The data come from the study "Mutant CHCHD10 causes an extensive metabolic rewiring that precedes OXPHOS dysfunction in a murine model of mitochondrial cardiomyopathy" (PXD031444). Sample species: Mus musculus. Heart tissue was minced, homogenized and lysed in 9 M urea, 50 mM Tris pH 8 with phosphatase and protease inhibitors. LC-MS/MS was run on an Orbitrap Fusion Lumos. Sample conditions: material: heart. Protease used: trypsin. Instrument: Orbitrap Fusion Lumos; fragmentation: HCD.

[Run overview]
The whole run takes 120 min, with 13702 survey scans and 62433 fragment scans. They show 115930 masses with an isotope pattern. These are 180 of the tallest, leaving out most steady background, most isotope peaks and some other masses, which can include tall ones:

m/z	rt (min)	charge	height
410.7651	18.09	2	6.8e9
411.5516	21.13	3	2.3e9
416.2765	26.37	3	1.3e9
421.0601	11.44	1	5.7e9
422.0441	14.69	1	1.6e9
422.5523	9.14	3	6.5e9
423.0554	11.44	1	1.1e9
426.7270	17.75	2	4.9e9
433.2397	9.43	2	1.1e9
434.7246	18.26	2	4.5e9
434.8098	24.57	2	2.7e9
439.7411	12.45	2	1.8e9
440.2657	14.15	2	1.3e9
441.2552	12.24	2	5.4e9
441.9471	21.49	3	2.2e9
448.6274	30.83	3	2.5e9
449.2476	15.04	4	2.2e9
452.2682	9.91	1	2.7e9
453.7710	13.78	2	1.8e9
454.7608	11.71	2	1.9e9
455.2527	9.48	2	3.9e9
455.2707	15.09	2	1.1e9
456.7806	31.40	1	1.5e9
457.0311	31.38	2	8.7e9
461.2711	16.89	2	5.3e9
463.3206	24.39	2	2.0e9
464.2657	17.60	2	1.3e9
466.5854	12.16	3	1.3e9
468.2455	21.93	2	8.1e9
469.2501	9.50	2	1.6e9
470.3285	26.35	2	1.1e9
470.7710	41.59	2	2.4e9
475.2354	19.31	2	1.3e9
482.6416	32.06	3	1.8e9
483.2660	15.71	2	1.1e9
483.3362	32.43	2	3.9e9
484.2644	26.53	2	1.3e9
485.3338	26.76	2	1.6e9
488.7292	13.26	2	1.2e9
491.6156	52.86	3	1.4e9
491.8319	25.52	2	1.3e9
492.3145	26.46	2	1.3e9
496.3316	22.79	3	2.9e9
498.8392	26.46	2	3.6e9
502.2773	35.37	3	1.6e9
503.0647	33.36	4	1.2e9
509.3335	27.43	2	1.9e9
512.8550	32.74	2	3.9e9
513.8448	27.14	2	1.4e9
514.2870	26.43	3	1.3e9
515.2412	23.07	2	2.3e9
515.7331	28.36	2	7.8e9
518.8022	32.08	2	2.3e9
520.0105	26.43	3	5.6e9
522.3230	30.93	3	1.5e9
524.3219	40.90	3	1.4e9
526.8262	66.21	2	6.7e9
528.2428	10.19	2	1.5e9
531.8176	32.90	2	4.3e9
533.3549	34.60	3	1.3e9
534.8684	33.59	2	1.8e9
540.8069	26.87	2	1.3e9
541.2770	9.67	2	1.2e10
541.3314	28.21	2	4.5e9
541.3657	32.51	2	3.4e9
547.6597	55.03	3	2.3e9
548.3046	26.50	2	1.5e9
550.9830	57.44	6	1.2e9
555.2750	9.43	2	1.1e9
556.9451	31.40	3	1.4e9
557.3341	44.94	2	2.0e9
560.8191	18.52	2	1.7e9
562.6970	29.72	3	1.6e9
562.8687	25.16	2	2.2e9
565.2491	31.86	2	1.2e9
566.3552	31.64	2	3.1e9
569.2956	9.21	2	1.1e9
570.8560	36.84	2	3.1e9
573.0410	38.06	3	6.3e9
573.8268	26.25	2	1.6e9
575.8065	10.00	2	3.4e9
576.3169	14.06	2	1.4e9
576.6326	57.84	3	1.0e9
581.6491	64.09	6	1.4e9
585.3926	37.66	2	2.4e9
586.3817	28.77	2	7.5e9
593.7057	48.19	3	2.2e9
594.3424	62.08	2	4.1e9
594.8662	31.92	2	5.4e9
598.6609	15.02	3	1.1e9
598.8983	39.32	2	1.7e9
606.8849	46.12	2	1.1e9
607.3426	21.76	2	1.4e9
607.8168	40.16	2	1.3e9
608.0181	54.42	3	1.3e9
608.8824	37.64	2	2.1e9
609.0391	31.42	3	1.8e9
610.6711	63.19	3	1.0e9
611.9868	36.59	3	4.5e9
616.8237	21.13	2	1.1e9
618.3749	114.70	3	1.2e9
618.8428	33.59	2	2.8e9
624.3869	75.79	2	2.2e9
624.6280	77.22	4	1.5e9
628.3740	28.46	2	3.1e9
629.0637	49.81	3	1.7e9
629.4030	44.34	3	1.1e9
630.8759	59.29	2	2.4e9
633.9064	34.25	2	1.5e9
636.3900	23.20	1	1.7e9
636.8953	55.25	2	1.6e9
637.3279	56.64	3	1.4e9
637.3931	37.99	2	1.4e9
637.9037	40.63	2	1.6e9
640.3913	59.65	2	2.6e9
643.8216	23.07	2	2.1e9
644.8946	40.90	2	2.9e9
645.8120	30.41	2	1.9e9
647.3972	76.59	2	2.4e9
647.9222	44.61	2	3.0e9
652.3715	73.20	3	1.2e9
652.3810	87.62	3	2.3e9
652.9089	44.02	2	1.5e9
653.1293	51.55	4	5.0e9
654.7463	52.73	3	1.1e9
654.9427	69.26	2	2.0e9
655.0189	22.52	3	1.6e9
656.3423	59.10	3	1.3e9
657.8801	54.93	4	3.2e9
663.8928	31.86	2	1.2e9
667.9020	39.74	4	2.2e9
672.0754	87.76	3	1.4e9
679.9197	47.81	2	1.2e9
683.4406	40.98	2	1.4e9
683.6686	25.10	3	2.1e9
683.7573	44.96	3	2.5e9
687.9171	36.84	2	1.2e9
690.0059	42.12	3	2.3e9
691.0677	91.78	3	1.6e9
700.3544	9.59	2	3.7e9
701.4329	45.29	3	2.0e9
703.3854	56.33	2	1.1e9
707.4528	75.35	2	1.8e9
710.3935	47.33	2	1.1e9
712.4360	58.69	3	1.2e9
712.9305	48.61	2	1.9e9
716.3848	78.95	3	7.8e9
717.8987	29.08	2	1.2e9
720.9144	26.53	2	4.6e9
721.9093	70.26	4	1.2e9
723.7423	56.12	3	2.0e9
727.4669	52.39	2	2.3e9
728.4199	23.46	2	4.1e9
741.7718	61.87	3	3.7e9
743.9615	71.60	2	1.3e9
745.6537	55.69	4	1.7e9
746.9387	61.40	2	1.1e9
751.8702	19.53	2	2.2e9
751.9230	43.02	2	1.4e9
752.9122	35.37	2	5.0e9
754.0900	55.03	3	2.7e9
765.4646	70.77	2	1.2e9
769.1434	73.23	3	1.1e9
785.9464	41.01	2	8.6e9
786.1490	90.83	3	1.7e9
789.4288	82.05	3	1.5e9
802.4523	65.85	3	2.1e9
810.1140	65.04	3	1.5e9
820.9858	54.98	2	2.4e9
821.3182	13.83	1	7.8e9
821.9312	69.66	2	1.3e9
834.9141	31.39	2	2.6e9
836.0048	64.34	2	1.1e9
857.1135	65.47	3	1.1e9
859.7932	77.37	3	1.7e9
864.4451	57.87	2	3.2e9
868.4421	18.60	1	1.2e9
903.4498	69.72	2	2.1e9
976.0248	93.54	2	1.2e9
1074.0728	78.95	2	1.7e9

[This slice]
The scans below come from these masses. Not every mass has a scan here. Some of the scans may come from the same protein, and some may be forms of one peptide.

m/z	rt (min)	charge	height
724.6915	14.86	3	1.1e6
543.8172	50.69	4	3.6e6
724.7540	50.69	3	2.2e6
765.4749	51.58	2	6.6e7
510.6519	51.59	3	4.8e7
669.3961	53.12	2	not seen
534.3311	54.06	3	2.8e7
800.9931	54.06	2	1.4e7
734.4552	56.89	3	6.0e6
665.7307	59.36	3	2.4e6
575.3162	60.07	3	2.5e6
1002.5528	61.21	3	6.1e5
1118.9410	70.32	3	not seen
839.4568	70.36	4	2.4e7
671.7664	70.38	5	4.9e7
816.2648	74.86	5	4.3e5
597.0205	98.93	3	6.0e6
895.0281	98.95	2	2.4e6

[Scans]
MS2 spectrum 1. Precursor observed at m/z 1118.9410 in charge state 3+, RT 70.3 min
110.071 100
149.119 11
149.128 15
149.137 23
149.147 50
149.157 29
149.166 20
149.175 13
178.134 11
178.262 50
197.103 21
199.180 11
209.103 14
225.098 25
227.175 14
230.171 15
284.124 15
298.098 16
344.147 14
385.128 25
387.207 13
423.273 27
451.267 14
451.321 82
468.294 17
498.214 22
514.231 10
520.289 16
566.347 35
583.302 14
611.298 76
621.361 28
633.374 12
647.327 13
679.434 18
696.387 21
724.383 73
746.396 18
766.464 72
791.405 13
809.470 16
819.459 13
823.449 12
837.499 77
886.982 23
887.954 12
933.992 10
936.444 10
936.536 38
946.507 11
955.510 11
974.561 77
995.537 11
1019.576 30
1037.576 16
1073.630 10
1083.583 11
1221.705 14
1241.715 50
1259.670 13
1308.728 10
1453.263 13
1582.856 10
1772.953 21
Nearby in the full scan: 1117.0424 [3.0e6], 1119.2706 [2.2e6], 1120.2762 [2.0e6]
Proposed sequence: LLSHC[Carbamidomethyl]LLVTLASHHPADFTPAVHASLDK[TMTpro] (confidence 99%)
Protein: Alpha globin 1 (Hba-a1, Q91VB8)
Peaks accounted for: 451.321 -> y1 | 566.347 -> y2 | 679.434 -> y3 | 766.464 -> y4 | 837.499 -> y5 | 974.561 -> y6 | 1073.630 -> y7 | 1241.715 -> y9 | 621.361 -> y9^2 | 1772.953 -> y14 | 886.982 -> y14^2 | 955.510 -> y15^2 | 227.175 -> b2 | 451.267 -> b4 | 611.298 -> b5 | 724.383 -> b6 | 936.536 -> b8 | 1037.576 -> b9 | 1221.705 -> b11 | 1308.728 -> b12 | 1582.856 -> b14 | 946.507 -> y15-18^2 | 819.459 -> b7-18 | 1019.576 -> b9-18 | 199.180 -> a2 | 423.273 -> a4 | 583.302 -> a5 | 696.387 -> a6 | 197.103 -> internal SH-28 | 209.103 -> internal HA | 225.098 -> internal SH | 284.124 -> internal PAD | 298.098 -> internal HC[Carbamidomethyl] | 385.128 -> internal SHC[Carbamidomethyl] | 387.207 -> internal C[Carbamidomethyl]LL | 498.214 -> internal LSHC[Carbamidomethyl] | 110.071 -> imm H

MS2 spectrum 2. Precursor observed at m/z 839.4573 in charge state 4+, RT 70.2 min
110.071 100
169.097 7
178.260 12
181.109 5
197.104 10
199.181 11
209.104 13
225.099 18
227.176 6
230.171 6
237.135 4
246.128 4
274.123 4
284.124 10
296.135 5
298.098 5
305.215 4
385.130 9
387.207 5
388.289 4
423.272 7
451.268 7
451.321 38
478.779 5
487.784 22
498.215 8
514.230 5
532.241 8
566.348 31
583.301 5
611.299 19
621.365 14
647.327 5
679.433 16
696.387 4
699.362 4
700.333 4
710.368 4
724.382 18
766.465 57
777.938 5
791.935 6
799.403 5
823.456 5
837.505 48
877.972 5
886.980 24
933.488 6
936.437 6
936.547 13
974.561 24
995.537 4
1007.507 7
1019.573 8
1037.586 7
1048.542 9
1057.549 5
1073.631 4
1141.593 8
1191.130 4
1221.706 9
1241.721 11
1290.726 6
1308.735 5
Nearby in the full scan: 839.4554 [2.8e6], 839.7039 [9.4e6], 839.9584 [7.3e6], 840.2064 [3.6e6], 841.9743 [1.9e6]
The same neutral mass as scan 1, in a different charge state and at about the same time. The peaks in common include that scan's y3, y4, y5, y6, y7, y9, y9^2 and y14^2.
Proposed sequence: LLSHC[Carbamidomethyl]LLVTLASHHPADFTPAVHASLDK[TMTpro] (confidence 99%)
Protein: Alpha globin 1 (Hba-a1, Q91VB8)
Peaks accounted for: 451.321 -> y1 | 566.348 -> y2 | 679.433 -> y3 | 766.465 -> y4 | 837.505 -> y5 | 974.561 -> y6 | 487.784 -> y6^2 | 1073.631 -> y7 | 1241.721 -> y9 | 621.365 -> y9^2 | 886.980 -> y14^2 | 227.176 -> b2 | 451.268 -> b4 | 611.299 -> b5 | 724.382 -> b6 | 1037.586 -> b9 | 1221.706 -> b11 | 1308.735 -> b12 | 791.935 -> b14^2 | 933.488 -> b17^2 | 1057.549 -> b19^2 | 1141.593 -> b21^2 | 1191.130 -> b22^2 | 478.779 -> y6-18^2 | 877.972 -> y14-18^2 | 1019.573 -> b9-18 | 1290.726 -> b12-18 | 1048.542 -> b19-18^2 | 199.181 -> a2 | 423.272 -> a4 | 583.301 -> a5 | 696.387 -> a6 | 169.097 -> internal PA | 181.109 -> internal HA-28 | 197.104 -> internal SH-28 | 209.104 -> internal HA | 225.099 -> internal SH | 237.135 -> internal VH | 246.128 -> internal C[Carbamidomethyl]L-28 | 274.123 -> internal C[Carbamidomethyl]L | 284.124 -> internal PAD | 296.135 -> internal ASH | 298.098 -> internal HC[Carbamidomethyl] | 385.130 -> internal SHC[Carbamidomethyl] | 387.207 -> internal C[Carbamidomethyl]LL | 498.215 -> internal LSHC[Carbamidomethyl] | 532.241 -> internal PADFT | 110.071 -> imm H | 305.215 -> cleaved tag

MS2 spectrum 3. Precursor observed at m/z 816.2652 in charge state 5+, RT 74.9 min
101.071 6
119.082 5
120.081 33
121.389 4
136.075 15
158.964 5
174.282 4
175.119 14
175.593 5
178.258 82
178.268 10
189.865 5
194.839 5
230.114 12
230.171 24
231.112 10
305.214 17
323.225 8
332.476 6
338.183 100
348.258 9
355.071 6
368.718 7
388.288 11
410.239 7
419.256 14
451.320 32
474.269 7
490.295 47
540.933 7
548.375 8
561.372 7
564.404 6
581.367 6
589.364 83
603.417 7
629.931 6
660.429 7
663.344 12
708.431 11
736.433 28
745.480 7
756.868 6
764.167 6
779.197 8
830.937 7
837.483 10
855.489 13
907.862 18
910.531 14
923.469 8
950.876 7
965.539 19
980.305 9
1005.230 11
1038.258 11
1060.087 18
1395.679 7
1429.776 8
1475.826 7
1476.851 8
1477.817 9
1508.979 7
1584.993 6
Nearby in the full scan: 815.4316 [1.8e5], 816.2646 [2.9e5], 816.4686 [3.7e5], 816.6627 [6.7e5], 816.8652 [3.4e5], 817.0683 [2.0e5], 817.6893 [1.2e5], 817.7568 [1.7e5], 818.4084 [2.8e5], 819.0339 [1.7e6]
Proposed sequence: [TMTpro]-NAVFTQVYEGLK[TMTpro]PSDK[TMTpro]YEK[TMTpro]PLDYR (confidence 99%)
Protein: E3 ubiquitin-protein ligase HECTD3 (Hectd3, Q3U487)
Peaks accounted for: 175.119 -> y1 | 338.183 -> y2 | 663.344 -> y5 | 910.531 -> y9^2 | 1060.087 -> y12^2 | 907.862 -> y15^3 | 950.876 -> y16^3 | 1005.230 -> y17^3 | 1038.258 -> y18^3 | 419.256 -> b1 | 490.295 -> b2 | 589.364 -> b3 | 736.433 -> b4 | 837.483 -> b5 | 965.539 -> b6 | 561.372 -> a3 | 230.114 -> internal TQ | 603.417 -> internal GLK[TMTpro] | 101.071 -> imm Q | 120.081 -> imm F | 136.075 -> imm Y | 305.214 -> cleaved tag

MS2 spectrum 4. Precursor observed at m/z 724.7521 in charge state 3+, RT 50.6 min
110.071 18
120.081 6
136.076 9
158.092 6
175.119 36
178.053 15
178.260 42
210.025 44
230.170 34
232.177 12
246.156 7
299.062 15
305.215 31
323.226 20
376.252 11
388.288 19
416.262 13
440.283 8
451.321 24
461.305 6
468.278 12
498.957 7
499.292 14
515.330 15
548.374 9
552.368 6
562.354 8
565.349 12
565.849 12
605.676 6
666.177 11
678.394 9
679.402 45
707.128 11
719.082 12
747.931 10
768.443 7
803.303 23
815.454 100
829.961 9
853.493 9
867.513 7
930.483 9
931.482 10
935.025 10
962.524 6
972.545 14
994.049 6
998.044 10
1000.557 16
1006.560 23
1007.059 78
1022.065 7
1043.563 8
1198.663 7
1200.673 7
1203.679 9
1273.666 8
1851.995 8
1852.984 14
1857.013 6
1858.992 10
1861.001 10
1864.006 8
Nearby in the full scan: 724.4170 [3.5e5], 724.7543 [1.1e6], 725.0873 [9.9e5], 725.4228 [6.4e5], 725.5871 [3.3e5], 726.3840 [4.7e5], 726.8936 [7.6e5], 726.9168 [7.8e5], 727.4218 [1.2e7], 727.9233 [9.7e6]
Proposed sequence: [TMTpro]-YK[TMTpro]TQIDHYVGIAR (confidence 99%)
Protein: Reticulon-3 (Rtn3, Q9ES97)
Peaks accounted for: 175.119 -> y1 | 246.156 -> y2 | 416.262 -> y4 | 515.330 -> y5 | 678.394 -> y6 | 815.454 -> y7 | 930.483 -> y8 | 1043.563 -> y9 | 468.278 -> b1 | 565.349 -> b4^2 | 679.402 -> b6^2 | 747.931 -> b7^2 | 158.092 -> y1-17 | 440.283 -> a1 | 719.082 -> precursor-17^3 | 110.071 -> imm H | 136.076 -> imm Y | 305.215 -> cleaved tag | 565.849 -> b4^2 M+1 | 931.482 -> y8 M+1

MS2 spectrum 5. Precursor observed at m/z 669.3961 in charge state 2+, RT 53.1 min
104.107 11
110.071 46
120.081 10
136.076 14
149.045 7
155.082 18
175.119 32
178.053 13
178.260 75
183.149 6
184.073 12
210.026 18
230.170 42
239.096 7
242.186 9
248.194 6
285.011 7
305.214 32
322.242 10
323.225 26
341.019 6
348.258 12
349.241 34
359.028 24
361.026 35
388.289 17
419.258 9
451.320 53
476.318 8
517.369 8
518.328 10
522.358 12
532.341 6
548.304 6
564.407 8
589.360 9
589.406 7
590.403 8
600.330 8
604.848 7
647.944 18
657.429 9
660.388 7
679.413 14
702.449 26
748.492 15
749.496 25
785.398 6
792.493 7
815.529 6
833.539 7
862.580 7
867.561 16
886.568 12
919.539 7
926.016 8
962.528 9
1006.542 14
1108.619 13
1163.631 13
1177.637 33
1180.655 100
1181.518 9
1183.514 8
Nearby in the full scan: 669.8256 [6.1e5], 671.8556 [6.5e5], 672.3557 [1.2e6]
Proposed sequence: [TMTpro]-NVALLAYNR (confidence 90%)
Protein: Prenylcysteine oxidase 1-like (Pcyox1l, Q8C7K6)
Peaks accounted for: 175.119 -> y1 | 919.539 -> y8 | 419.258 -> b1 | 518.328 -> b2 | 589.360 -> b3 | 702.449 -> b4 | 815.529 -> b5 | 886.568 -> b6 | 660.388 -> precursor-18^2 | 136.076 -> imm Y | 305.214 -> cleaved tag

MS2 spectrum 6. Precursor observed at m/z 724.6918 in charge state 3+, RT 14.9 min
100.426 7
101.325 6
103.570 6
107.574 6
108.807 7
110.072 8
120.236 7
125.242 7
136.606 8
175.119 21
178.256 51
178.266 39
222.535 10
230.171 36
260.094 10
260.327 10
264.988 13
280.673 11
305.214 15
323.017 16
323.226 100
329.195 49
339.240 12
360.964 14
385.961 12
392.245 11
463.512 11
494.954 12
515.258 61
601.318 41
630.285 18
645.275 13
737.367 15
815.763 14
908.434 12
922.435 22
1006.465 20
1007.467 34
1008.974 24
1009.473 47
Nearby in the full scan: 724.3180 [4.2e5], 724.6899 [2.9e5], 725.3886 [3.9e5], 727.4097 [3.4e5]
Proposed sequence: [TMTpro]-STEDEEK[TMTpro]DDGEPGR (confidence 90%)
Protein: FH1/FH2 domain-containing protein 3 (Fhod3, Q76LL6)
Peaks accounted for: 175.119 -> y1 | 329.195 -> y3 | 515.258 -> y5 | 630.285 -> y6 | 392.245 -> b1 | 737.367 -> b4 | 922.435 -> b11^2 | 305.214 -> cleaved tag

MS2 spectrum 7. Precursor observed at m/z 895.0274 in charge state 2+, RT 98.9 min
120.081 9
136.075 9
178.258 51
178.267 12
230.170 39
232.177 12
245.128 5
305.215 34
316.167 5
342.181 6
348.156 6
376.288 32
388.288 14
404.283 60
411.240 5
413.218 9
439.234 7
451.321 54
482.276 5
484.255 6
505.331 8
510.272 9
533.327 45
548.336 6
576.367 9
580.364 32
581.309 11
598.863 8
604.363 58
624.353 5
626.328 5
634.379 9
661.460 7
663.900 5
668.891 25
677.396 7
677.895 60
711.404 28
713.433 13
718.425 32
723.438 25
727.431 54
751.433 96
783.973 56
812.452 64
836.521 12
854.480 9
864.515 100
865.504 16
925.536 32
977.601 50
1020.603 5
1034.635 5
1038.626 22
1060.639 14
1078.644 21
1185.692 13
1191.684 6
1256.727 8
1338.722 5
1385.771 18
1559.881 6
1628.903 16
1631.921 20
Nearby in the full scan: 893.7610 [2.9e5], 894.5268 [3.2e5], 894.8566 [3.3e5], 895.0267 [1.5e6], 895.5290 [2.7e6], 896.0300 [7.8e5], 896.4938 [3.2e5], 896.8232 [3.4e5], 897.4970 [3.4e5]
Proposed sequence: [TMTpro]-VEAFLITMEK[TMTpro] (confidence 99%)
Protein: Insulin-degrading enzyme (Ide, Q8CGB9)
Peaks accounted for: 451.321 -> y1 | 580.364 -> y2 | 711.404 -> y3 | 812.452 -> y4 | 925.536 -> y5 | 1038.626 -> y6 | 1185.692 -> y7 | 1256.727 -> y8 | 1385.771 -> y9 | 404.283 -> b1 | 533.327 -> b2 | 604.363 -> b3 | 751.433 -> b4 | 864.515 -> b5 | 977.601 -> b6 | 1078.644 -> b7 | 1338.722 -> b9 | 1020.603 -> y6-18 | 1060.639 -> b7-18 | 1191.684 -> b8-18 | 376.288 -> a1 | 505.331 -> a2 | 576.367 -> a3 | 723.438 -> a4 | 836.521 -> a5 | 348.156 -> internal EAF | 120.081 -> imm F | 305.215 -> cleaved tag

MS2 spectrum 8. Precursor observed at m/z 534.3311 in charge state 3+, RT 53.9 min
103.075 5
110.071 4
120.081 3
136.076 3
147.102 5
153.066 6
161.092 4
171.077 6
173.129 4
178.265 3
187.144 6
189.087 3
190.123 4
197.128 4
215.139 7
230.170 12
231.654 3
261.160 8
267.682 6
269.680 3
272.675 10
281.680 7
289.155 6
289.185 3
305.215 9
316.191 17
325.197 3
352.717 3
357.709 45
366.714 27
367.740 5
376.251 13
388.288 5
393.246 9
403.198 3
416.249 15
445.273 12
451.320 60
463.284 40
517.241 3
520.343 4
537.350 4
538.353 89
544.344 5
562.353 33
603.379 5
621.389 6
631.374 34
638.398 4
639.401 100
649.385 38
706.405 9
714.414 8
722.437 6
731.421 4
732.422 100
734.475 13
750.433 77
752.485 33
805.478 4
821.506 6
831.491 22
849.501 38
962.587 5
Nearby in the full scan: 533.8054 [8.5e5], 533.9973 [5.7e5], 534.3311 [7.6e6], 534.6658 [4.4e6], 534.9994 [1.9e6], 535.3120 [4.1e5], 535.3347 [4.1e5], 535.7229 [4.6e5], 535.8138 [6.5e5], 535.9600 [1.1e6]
Proposed sequence: [TMTpro]-ASVSTVLTSK[TMTpro] (confidence 99%)
Protein: Alpha globin 1 (Hba-a1, Q91VB8)
Peaks accounted for: 451.320 -> y1 | 538.353 -> y2 | 269.680 -> y2^2 | 639.401 -> y3 | 752.485 -> y4 | 376.251 -> b1 | 463.284 -> b2 | 562.353 -> b3 | 649.385 -> b4 | 750.433 -> b5 | 849.501 -> b6 | 962.587 -> b7 | 520.343 -> y2-18 | 621.389 -> y3-18 | 734.475 -> y4-18 | 367.740 -> y4-18^2 | 445.273 -> b2-18 | 544.344 -> b3-18 | 631.374 -> b4-18 | 732.422 -> b5-18 | 831.491 -> b6-18 | 722.437 -> a5 | 821.506 -> a6 | 161.092 -> internal ST-28 | 171.077 -> internal ST-18 | 187.144 -> internal LT-28 | 189.087 -> internal ST | 197.128 -> internal LT-18 | 215.139 -> internal LT | 305.215 -> cleaved tag

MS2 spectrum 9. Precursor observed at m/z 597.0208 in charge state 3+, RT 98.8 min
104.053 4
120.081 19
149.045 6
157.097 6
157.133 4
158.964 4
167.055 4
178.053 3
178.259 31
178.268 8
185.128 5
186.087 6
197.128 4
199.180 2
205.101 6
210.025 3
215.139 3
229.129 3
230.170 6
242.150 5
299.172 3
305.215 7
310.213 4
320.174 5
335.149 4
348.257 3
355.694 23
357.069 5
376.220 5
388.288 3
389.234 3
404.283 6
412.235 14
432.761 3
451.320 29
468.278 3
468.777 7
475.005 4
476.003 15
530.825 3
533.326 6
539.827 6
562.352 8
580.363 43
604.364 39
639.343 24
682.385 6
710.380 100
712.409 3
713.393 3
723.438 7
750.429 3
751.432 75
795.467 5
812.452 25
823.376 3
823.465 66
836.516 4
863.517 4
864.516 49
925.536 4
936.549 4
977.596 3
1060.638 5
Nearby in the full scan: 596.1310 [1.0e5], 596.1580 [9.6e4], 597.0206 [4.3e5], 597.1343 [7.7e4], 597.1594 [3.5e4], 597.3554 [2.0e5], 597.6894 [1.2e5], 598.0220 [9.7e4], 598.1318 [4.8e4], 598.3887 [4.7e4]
Same neutral mass as scan 7, in a different charge state and at about the same time. The peaks in common include scan 7's b3, b4, b5, b6, y1, y2, y4 and y5.
Proposed sequence: [TMTpro]-VEAFLITMEK[TMTpro] (confidence 99%)
Protein: Insulin-degrading enzyme (Ide, Q8CGB9)
Peaks accounted for: 451.320 -> y1 | 580.363 -> y2 | 812.452 -> y4 | 925.536 -> y5 | 404.283 -> b1 | 533.326 -> b2 | 604.364 -> b3 | 751.432 -> b4 | 864.516 -> b5 | 977.596 -> b6 | 562.352 -> y2-18 | 1060.638 -> b7-18 | 723.438 -> a4 | 836.516 -> a5 | 197.128 -> internal IT-18 | 215.139 -> internal IT | 104.053 -> imm M | 120.081 -> imm F | 305.215 -> cleaved tag

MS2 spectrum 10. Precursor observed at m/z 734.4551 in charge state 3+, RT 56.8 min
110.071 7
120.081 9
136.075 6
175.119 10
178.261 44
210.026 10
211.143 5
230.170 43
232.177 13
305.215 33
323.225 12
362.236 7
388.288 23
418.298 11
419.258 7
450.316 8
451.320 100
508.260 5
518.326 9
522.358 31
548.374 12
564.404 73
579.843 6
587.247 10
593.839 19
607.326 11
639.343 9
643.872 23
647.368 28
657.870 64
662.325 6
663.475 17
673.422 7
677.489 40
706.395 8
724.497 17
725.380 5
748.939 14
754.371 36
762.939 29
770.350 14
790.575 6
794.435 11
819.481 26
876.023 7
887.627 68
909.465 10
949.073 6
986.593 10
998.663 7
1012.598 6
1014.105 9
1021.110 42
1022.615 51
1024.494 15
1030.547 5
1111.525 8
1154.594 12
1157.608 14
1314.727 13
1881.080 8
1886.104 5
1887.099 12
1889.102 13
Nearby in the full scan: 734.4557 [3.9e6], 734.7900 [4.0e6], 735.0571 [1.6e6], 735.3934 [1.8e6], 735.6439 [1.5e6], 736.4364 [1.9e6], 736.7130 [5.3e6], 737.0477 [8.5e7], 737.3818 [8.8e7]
Proposed sequence: [TMTpro]-GYNDK[TMTpro]QPILLK[TMTpro] (confidence 99%)
Protein: Insulin-degrading enzyme (Ide, Q8CGB9)
Peaks accounted for: 451.320 -> y1 | 564.404 -> y2 | 677.489 -> y3 | 790.575 -> y4 | 887.627 -> y5 | 724.497 -> y7^2 | 362.236 -> b1 | 639.343 -> b3 | 754.371 -> b4 | 593.839 -> b5^2 | 1314.727 -> b6 | 657.870 -> b6^2 | 706.395 -> b7^2 | 762.939 -> b8^2 | 819.481 -> b9^2 | 876.023 -> b10^2 | 998.663 -> y6-17 | 211.143 -> internal PI | 136.075 -> imm Y | 305.215 -> cleaved tag

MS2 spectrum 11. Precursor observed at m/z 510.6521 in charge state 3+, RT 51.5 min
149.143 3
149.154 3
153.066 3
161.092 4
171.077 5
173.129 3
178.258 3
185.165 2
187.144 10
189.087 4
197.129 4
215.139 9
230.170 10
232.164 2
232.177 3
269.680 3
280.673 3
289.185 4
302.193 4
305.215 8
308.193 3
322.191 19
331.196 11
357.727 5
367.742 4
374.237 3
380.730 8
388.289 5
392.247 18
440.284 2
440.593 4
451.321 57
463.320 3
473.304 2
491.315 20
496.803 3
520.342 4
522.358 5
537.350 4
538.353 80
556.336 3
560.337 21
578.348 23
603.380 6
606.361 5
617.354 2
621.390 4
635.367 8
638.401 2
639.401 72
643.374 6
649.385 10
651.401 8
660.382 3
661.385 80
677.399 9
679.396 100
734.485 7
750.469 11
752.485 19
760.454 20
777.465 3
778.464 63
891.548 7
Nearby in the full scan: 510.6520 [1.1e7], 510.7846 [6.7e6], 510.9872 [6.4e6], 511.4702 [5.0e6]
Compared with scan 8, this peptide measures about 71.04 Da lighter. Recurring here: scan 8's y1, y2, y2^2, y3 and y4. Shifted by that mass: scan 8's b2 to 392.247 (b1 here), b3 to 491.315 (b2 here), b4 to 578.348 (b3 here), b5 to 679.396 (b4 here), b6 to 778.464 (b5 here).
Proposed sequence: [TMTpro]-SVSTVLTSK[TMTpro] (confidence 99%)
Protein: Alpha globin 1 (Hba-a1, Q91VB8)
Peaks accounted for: 451.321 -> y1 | 538.353 -> y2 | 269.680 -> y2^2 | 639.401 -> y3 | 752.485 -> y4 | 392.247 -> b1 | 491.315 -> b2 | 578.348 -> b3 | 679.396 -> b4 | 778.464 -> b5 | 891.548 -> b6 | 520.342 -> y2-18 | 621.390 -> y3-18 | 367.742 -> y4-18^2 | 473.304 -> b2-18 | 560.337 -> b3-18 | 661.385 -> b4-18 | 760.454 -> b5-18 | 463.320 -> a2 | 651.401 -> a4 | 750.469 -> a5 | 161.092 -> internal ST-28 | 171.077 -> internal ST-18 | 187.144 -> internal LT-28 | 189.087 -> internal ST | 197.129 -> internal LT-18 | 215.139 -> internal LT | 305.215 -> cleaved tag

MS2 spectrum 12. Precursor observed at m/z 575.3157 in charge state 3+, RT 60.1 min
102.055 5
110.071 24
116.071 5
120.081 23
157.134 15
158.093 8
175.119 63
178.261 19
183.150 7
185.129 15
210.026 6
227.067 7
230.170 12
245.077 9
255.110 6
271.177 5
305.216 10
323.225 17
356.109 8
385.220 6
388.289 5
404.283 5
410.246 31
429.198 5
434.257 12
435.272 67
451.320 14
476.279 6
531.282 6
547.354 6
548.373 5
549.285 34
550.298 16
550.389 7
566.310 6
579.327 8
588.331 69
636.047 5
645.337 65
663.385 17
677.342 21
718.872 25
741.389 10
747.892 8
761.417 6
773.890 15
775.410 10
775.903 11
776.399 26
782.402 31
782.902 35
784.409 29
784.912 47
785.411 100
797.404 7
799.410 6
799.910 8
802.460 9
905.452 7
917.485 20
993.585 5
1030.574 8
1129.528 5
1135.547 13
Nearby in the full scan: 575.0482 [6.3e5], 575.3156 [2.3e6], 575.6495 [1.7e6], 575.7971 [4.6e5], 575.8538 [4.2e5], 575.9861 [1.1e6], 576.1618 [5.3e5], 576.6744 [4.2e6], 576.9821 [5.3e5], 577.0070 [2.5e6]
Proposed sequence: [TMTpro]-EDQIDRLDFIR (confidence 99%)
Protein: Mitofusin-1 (Mfn1, Q811U4)
Peaks accounted for: 175.119 -> y1 | 435.272 -> y3 | 550.298 -> y4 | 663.385 -> y5 | 410.246 -> y6^2 | 588.331 -> y9^2 | 434.257 -> b1 | 549.285 -> b2 | 677.342 -> b3 | 905.452 -> b5 | 531.282 -> b6^2 | 645.337 -> b8^2 | 718.872 -> b9^2 | 775.410 -> b10^2 | 158.093 -> y1-17 | 271.177 -> y2-17 | 802.460 -> y6-17 | 917.485 -> y7-17 | 1030.574 -> y8-17 | 579.327 -> y9-18^2 | 385.220 -> internal IDR | 102.055 -> imm E | 120.081 -> imm F | 305.216 -> cleaved tag

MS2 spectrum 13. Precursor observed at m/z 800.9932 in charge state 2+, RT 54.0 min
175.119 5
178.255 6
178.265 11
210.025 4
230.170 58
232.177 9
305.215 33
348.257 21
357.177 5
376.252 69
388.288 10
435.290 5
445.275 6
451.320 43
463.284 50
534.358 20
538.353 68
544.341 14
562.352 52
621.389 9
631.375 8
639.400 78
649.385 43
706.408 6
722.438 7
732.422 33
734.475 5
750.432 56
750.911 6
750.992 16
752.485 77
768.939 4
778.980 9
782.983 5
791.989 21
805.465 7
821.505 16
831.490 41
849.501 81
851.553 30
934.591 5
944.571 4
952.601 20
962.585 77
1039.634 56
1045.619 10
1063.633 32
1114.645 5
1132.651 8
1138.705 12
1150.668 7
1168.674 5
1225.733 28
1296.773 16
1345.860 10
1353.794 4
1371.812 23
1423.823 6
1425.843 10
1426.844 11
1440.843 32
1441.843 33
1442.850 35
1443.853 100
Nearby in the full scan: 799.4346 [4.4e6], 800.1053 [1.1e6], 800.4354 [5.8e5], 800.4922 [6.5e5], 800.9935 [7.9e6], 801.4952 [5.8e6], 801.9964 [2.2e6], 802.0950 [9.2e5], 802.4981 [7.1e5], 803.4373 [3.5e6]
The same neutral mass as scan 8, at another charge and at about the same time. Shared peaks include scan 8's b4, b5, b6, b7, y1, y2, y3 and y4.
Proposed sequence: [TMTpro]-ASVSTVLTSK[TMTpro] (confidence 99%)
Protein: Alpha globin 1 (Hba-a1, Q91VB8)
Peaks accounted for: 451.320 -> y1 | 538.353 -> y2 | 639.400 -> y3 | 752.485 -> y4 | 851.553 -> y5 | 952.601 -> y6 | 1039.634 -> y7 | 1138.705 -> y8 | 1225.733 -> y9 | 376.252 -> b1 | 463.284 -> b2 | 562.352 -> b3 | 649.385 -> b4 | 750.432 -> b5 | 849.501 -> b6 | 962.585 -> b7 | 1063.633 -> b8 | 1150.668 -> b9 | 621.389 -> y3-18 | 734.475 -> y4-18 | 934.591 -> y6-18 | 445.275 -> b2-18 | 544.341 -> b3-18 | 631.375 -> b4-18 | 732.422 -> b5-18 | 831.490 -> b6-18 | 944.571 -> b7-18 | 1045.619 -> b8-18 | 1132.651 -> b9-18 | 348.257 -> a1 | 435.290 -> a2 | 534.358 -> a3 | 722.438 -> a5 | 821.505 -> a6 | 791.989 -> precursor-18^2 | 305.215 -> cleaved tag

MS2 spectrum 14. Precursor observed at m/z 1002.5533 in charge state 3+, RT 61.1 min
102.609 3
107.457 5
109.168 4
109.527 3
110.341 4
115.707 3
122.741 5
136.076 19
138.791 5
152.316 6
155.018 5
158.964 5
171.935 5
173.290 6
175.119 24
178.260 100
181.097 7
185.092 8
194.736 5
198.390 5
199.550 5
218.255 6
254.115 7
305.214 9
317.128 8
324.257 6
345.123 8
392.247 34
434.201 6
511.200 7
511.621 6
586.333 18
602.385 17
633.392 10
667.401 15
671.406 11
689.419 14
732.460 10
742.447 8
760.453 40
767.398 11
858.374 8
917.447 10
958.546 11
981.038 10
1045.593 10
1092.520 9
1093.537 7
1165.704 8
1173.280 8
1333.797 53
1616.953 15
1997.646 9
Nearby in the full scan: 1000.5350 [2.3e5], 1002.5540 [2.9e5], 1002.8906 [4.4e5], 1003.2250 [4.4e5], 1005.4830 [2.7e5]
Proposed sequence: [TMTpro]-SPLSAPTSPC[Carbamidomethyl]SPSVPAFK[TMTpro]PSQVR (confidence 99%)
Protein: FH1/FH2 domain-containing protein 3 (Fhod3, Q76LL6)
Peaks accounted for: 175.119 -> y1 | 586.333 -> y5 | 1165.704 -> y7 | 1333.797 -> y9 | 667.401 -> y9^2 | 1616.953 -> y12 | 981.038 -> y15^2 | 392.247 -> b1 | 602.385 -> b3 | 689.419 -> b4 | 760.453 -> b5 | 958.546 -> b7 | 1045.593 -> b8 | 671.406 -> b4-18 | 742.447 -> b5-18 | 732.460 -> a5 | 185.092 -> internal SP | 345.123 -> internal SPC[Carbamidomethyl] | 305.214 -> cleaved tag

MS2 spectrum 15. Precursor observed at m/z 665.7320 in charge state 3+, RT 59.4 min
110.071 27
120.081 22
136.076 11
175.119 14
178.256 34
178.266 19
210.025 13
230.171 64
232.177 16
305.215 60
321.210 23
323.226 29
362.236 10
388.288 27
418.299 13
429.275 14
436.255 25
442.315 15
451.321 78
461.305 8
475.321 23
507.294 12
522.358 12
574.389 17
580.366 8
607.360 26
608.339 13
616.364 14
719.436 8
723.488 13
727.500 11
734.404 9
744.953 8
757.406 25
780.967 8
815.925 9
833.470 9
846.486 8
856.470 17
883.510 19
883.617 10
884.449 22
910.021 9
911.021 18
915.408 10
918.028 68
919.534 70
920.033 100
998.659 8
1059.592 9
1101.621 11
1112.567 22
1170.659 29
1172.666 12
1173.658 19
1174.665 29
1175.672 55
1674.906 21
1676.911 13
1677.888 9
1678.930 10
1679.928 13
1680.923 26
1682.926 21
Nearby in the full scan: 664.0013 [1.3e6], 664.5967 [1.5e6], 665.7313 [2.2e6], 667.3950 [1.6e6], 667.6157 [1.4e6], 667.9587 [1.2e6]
Proposed sequence: [TMTpro]-MATFEIDK[TMTpro]K[TMTpro] (confidence 99%)
Protein: Insulin-degrading enzyme (Ide, Q8CGB9)
Peaks accounted for: 451.321 -> y1 | 883.617 -> y2 | 442.315 -> y2^2 | 998.659 -> y3 | 744.953 -> y7^2 | 436.255 -> b1 | 507.294 -> b2 | 608.339 -> b3 | 884.449 -> b5 | 1112.567 -> b7 | 120.081 -> imm F | 305.215 -> cleaved tag

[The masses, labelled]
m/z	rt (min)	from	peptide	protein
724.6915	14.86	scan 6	[TMTpro]-STEDEEK[TMTpro]DDGEPGR	Fhod3
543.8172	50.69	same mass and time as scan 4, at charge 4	[TMTpro]-YK[TMTpro]TQIDHYVGIAR	Rtn3
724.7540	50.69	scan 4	[TMTpro]-YK[TMTpro]TQIDHYVGIAR	Rtn3
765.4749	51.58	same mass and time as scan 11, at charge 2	[TMTpro]-SVSTVLTSK[TMTpro]	Hba-a1
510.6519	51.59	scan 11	[TMTpro]-SVSTVLTSK[TMTpro]	Hba-a1
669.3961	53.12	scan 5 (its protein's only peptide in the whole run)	[TMTpro]-NVALLAYNR	Pcyox1l (rests on one peptide)
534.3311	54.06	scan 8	[TMTpro]-ASVSTVLTSK[TMTpro]	Hba-a1
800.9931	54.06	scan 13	[TMTpro]-ASVSTVLTSK[TMTpro]	Hba-a1
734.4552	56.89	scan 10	[TMTpro]-GYNDK[TMTpro]QPILLK[TMTpro]	Ide
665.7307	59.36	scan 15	[TMTpro]-MATFEIDK[TMTpro]K[TMTpro]	Ide
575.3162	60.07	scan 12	[TMTpro]-EDQIDRLDFIR	Mfn1
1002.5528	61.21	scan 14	[TMTpro]-SPLSAPTSPC[Carbamidomethyl]SPSVPAFK[TMTpro]PSQVR	Fhod3
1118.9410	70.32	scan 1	LLSHC[Carbamidomethyl]LLVTLASHHPADFTPAVHASLDK[TMTpro]	Hba-a1
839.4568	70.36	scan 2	LLSHC[Carbamidomethyl]LLVTLASHHPADFTPAVHASLDK[TMTpro]	Hba-a1
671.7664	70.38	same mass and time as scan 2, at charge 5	LLSHC[Carbamidomethyl]LLVTLASHHPADFTPAVHASLDK[TMTpro]	Hba-a1
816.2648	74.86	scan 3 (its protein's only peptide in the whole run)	[TMTpro]-NAVFTQVYEGLK[TMTpro]PSDK[TMTpro]YEK[TMTpro]PLDYR	Hectd3 (rests on one peptide)
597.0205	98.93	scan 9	[TMTpro]-VEAFLITMEK[TMTpro]	Ide
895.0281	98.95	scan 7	[TMTpro]-VEAFLITMEK[TMTpro]	Ide

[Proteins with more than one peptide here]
- Scans 1, 2, 8, 11 and 13: 3 peptides of Alpha globin 1 (Hba-a1, Q91VB8). These scans cover residues 101-128 and 131-140 of its 142 residues.
- Scans 6 and 14: 2 peptides of FH1/FH2 domain-containing protein 3 (Fhod3, Q76LL6). These scans cover residues 373-395 and 847-860 of its 1578 residues.
- Scans 7, 9, 10 and 15: 3 peptides of Insulin-degrading enzyme (Ide, Q8CGB9). These scans cover residues 633-643, 649-657 and 863-872 of its 1019 residues.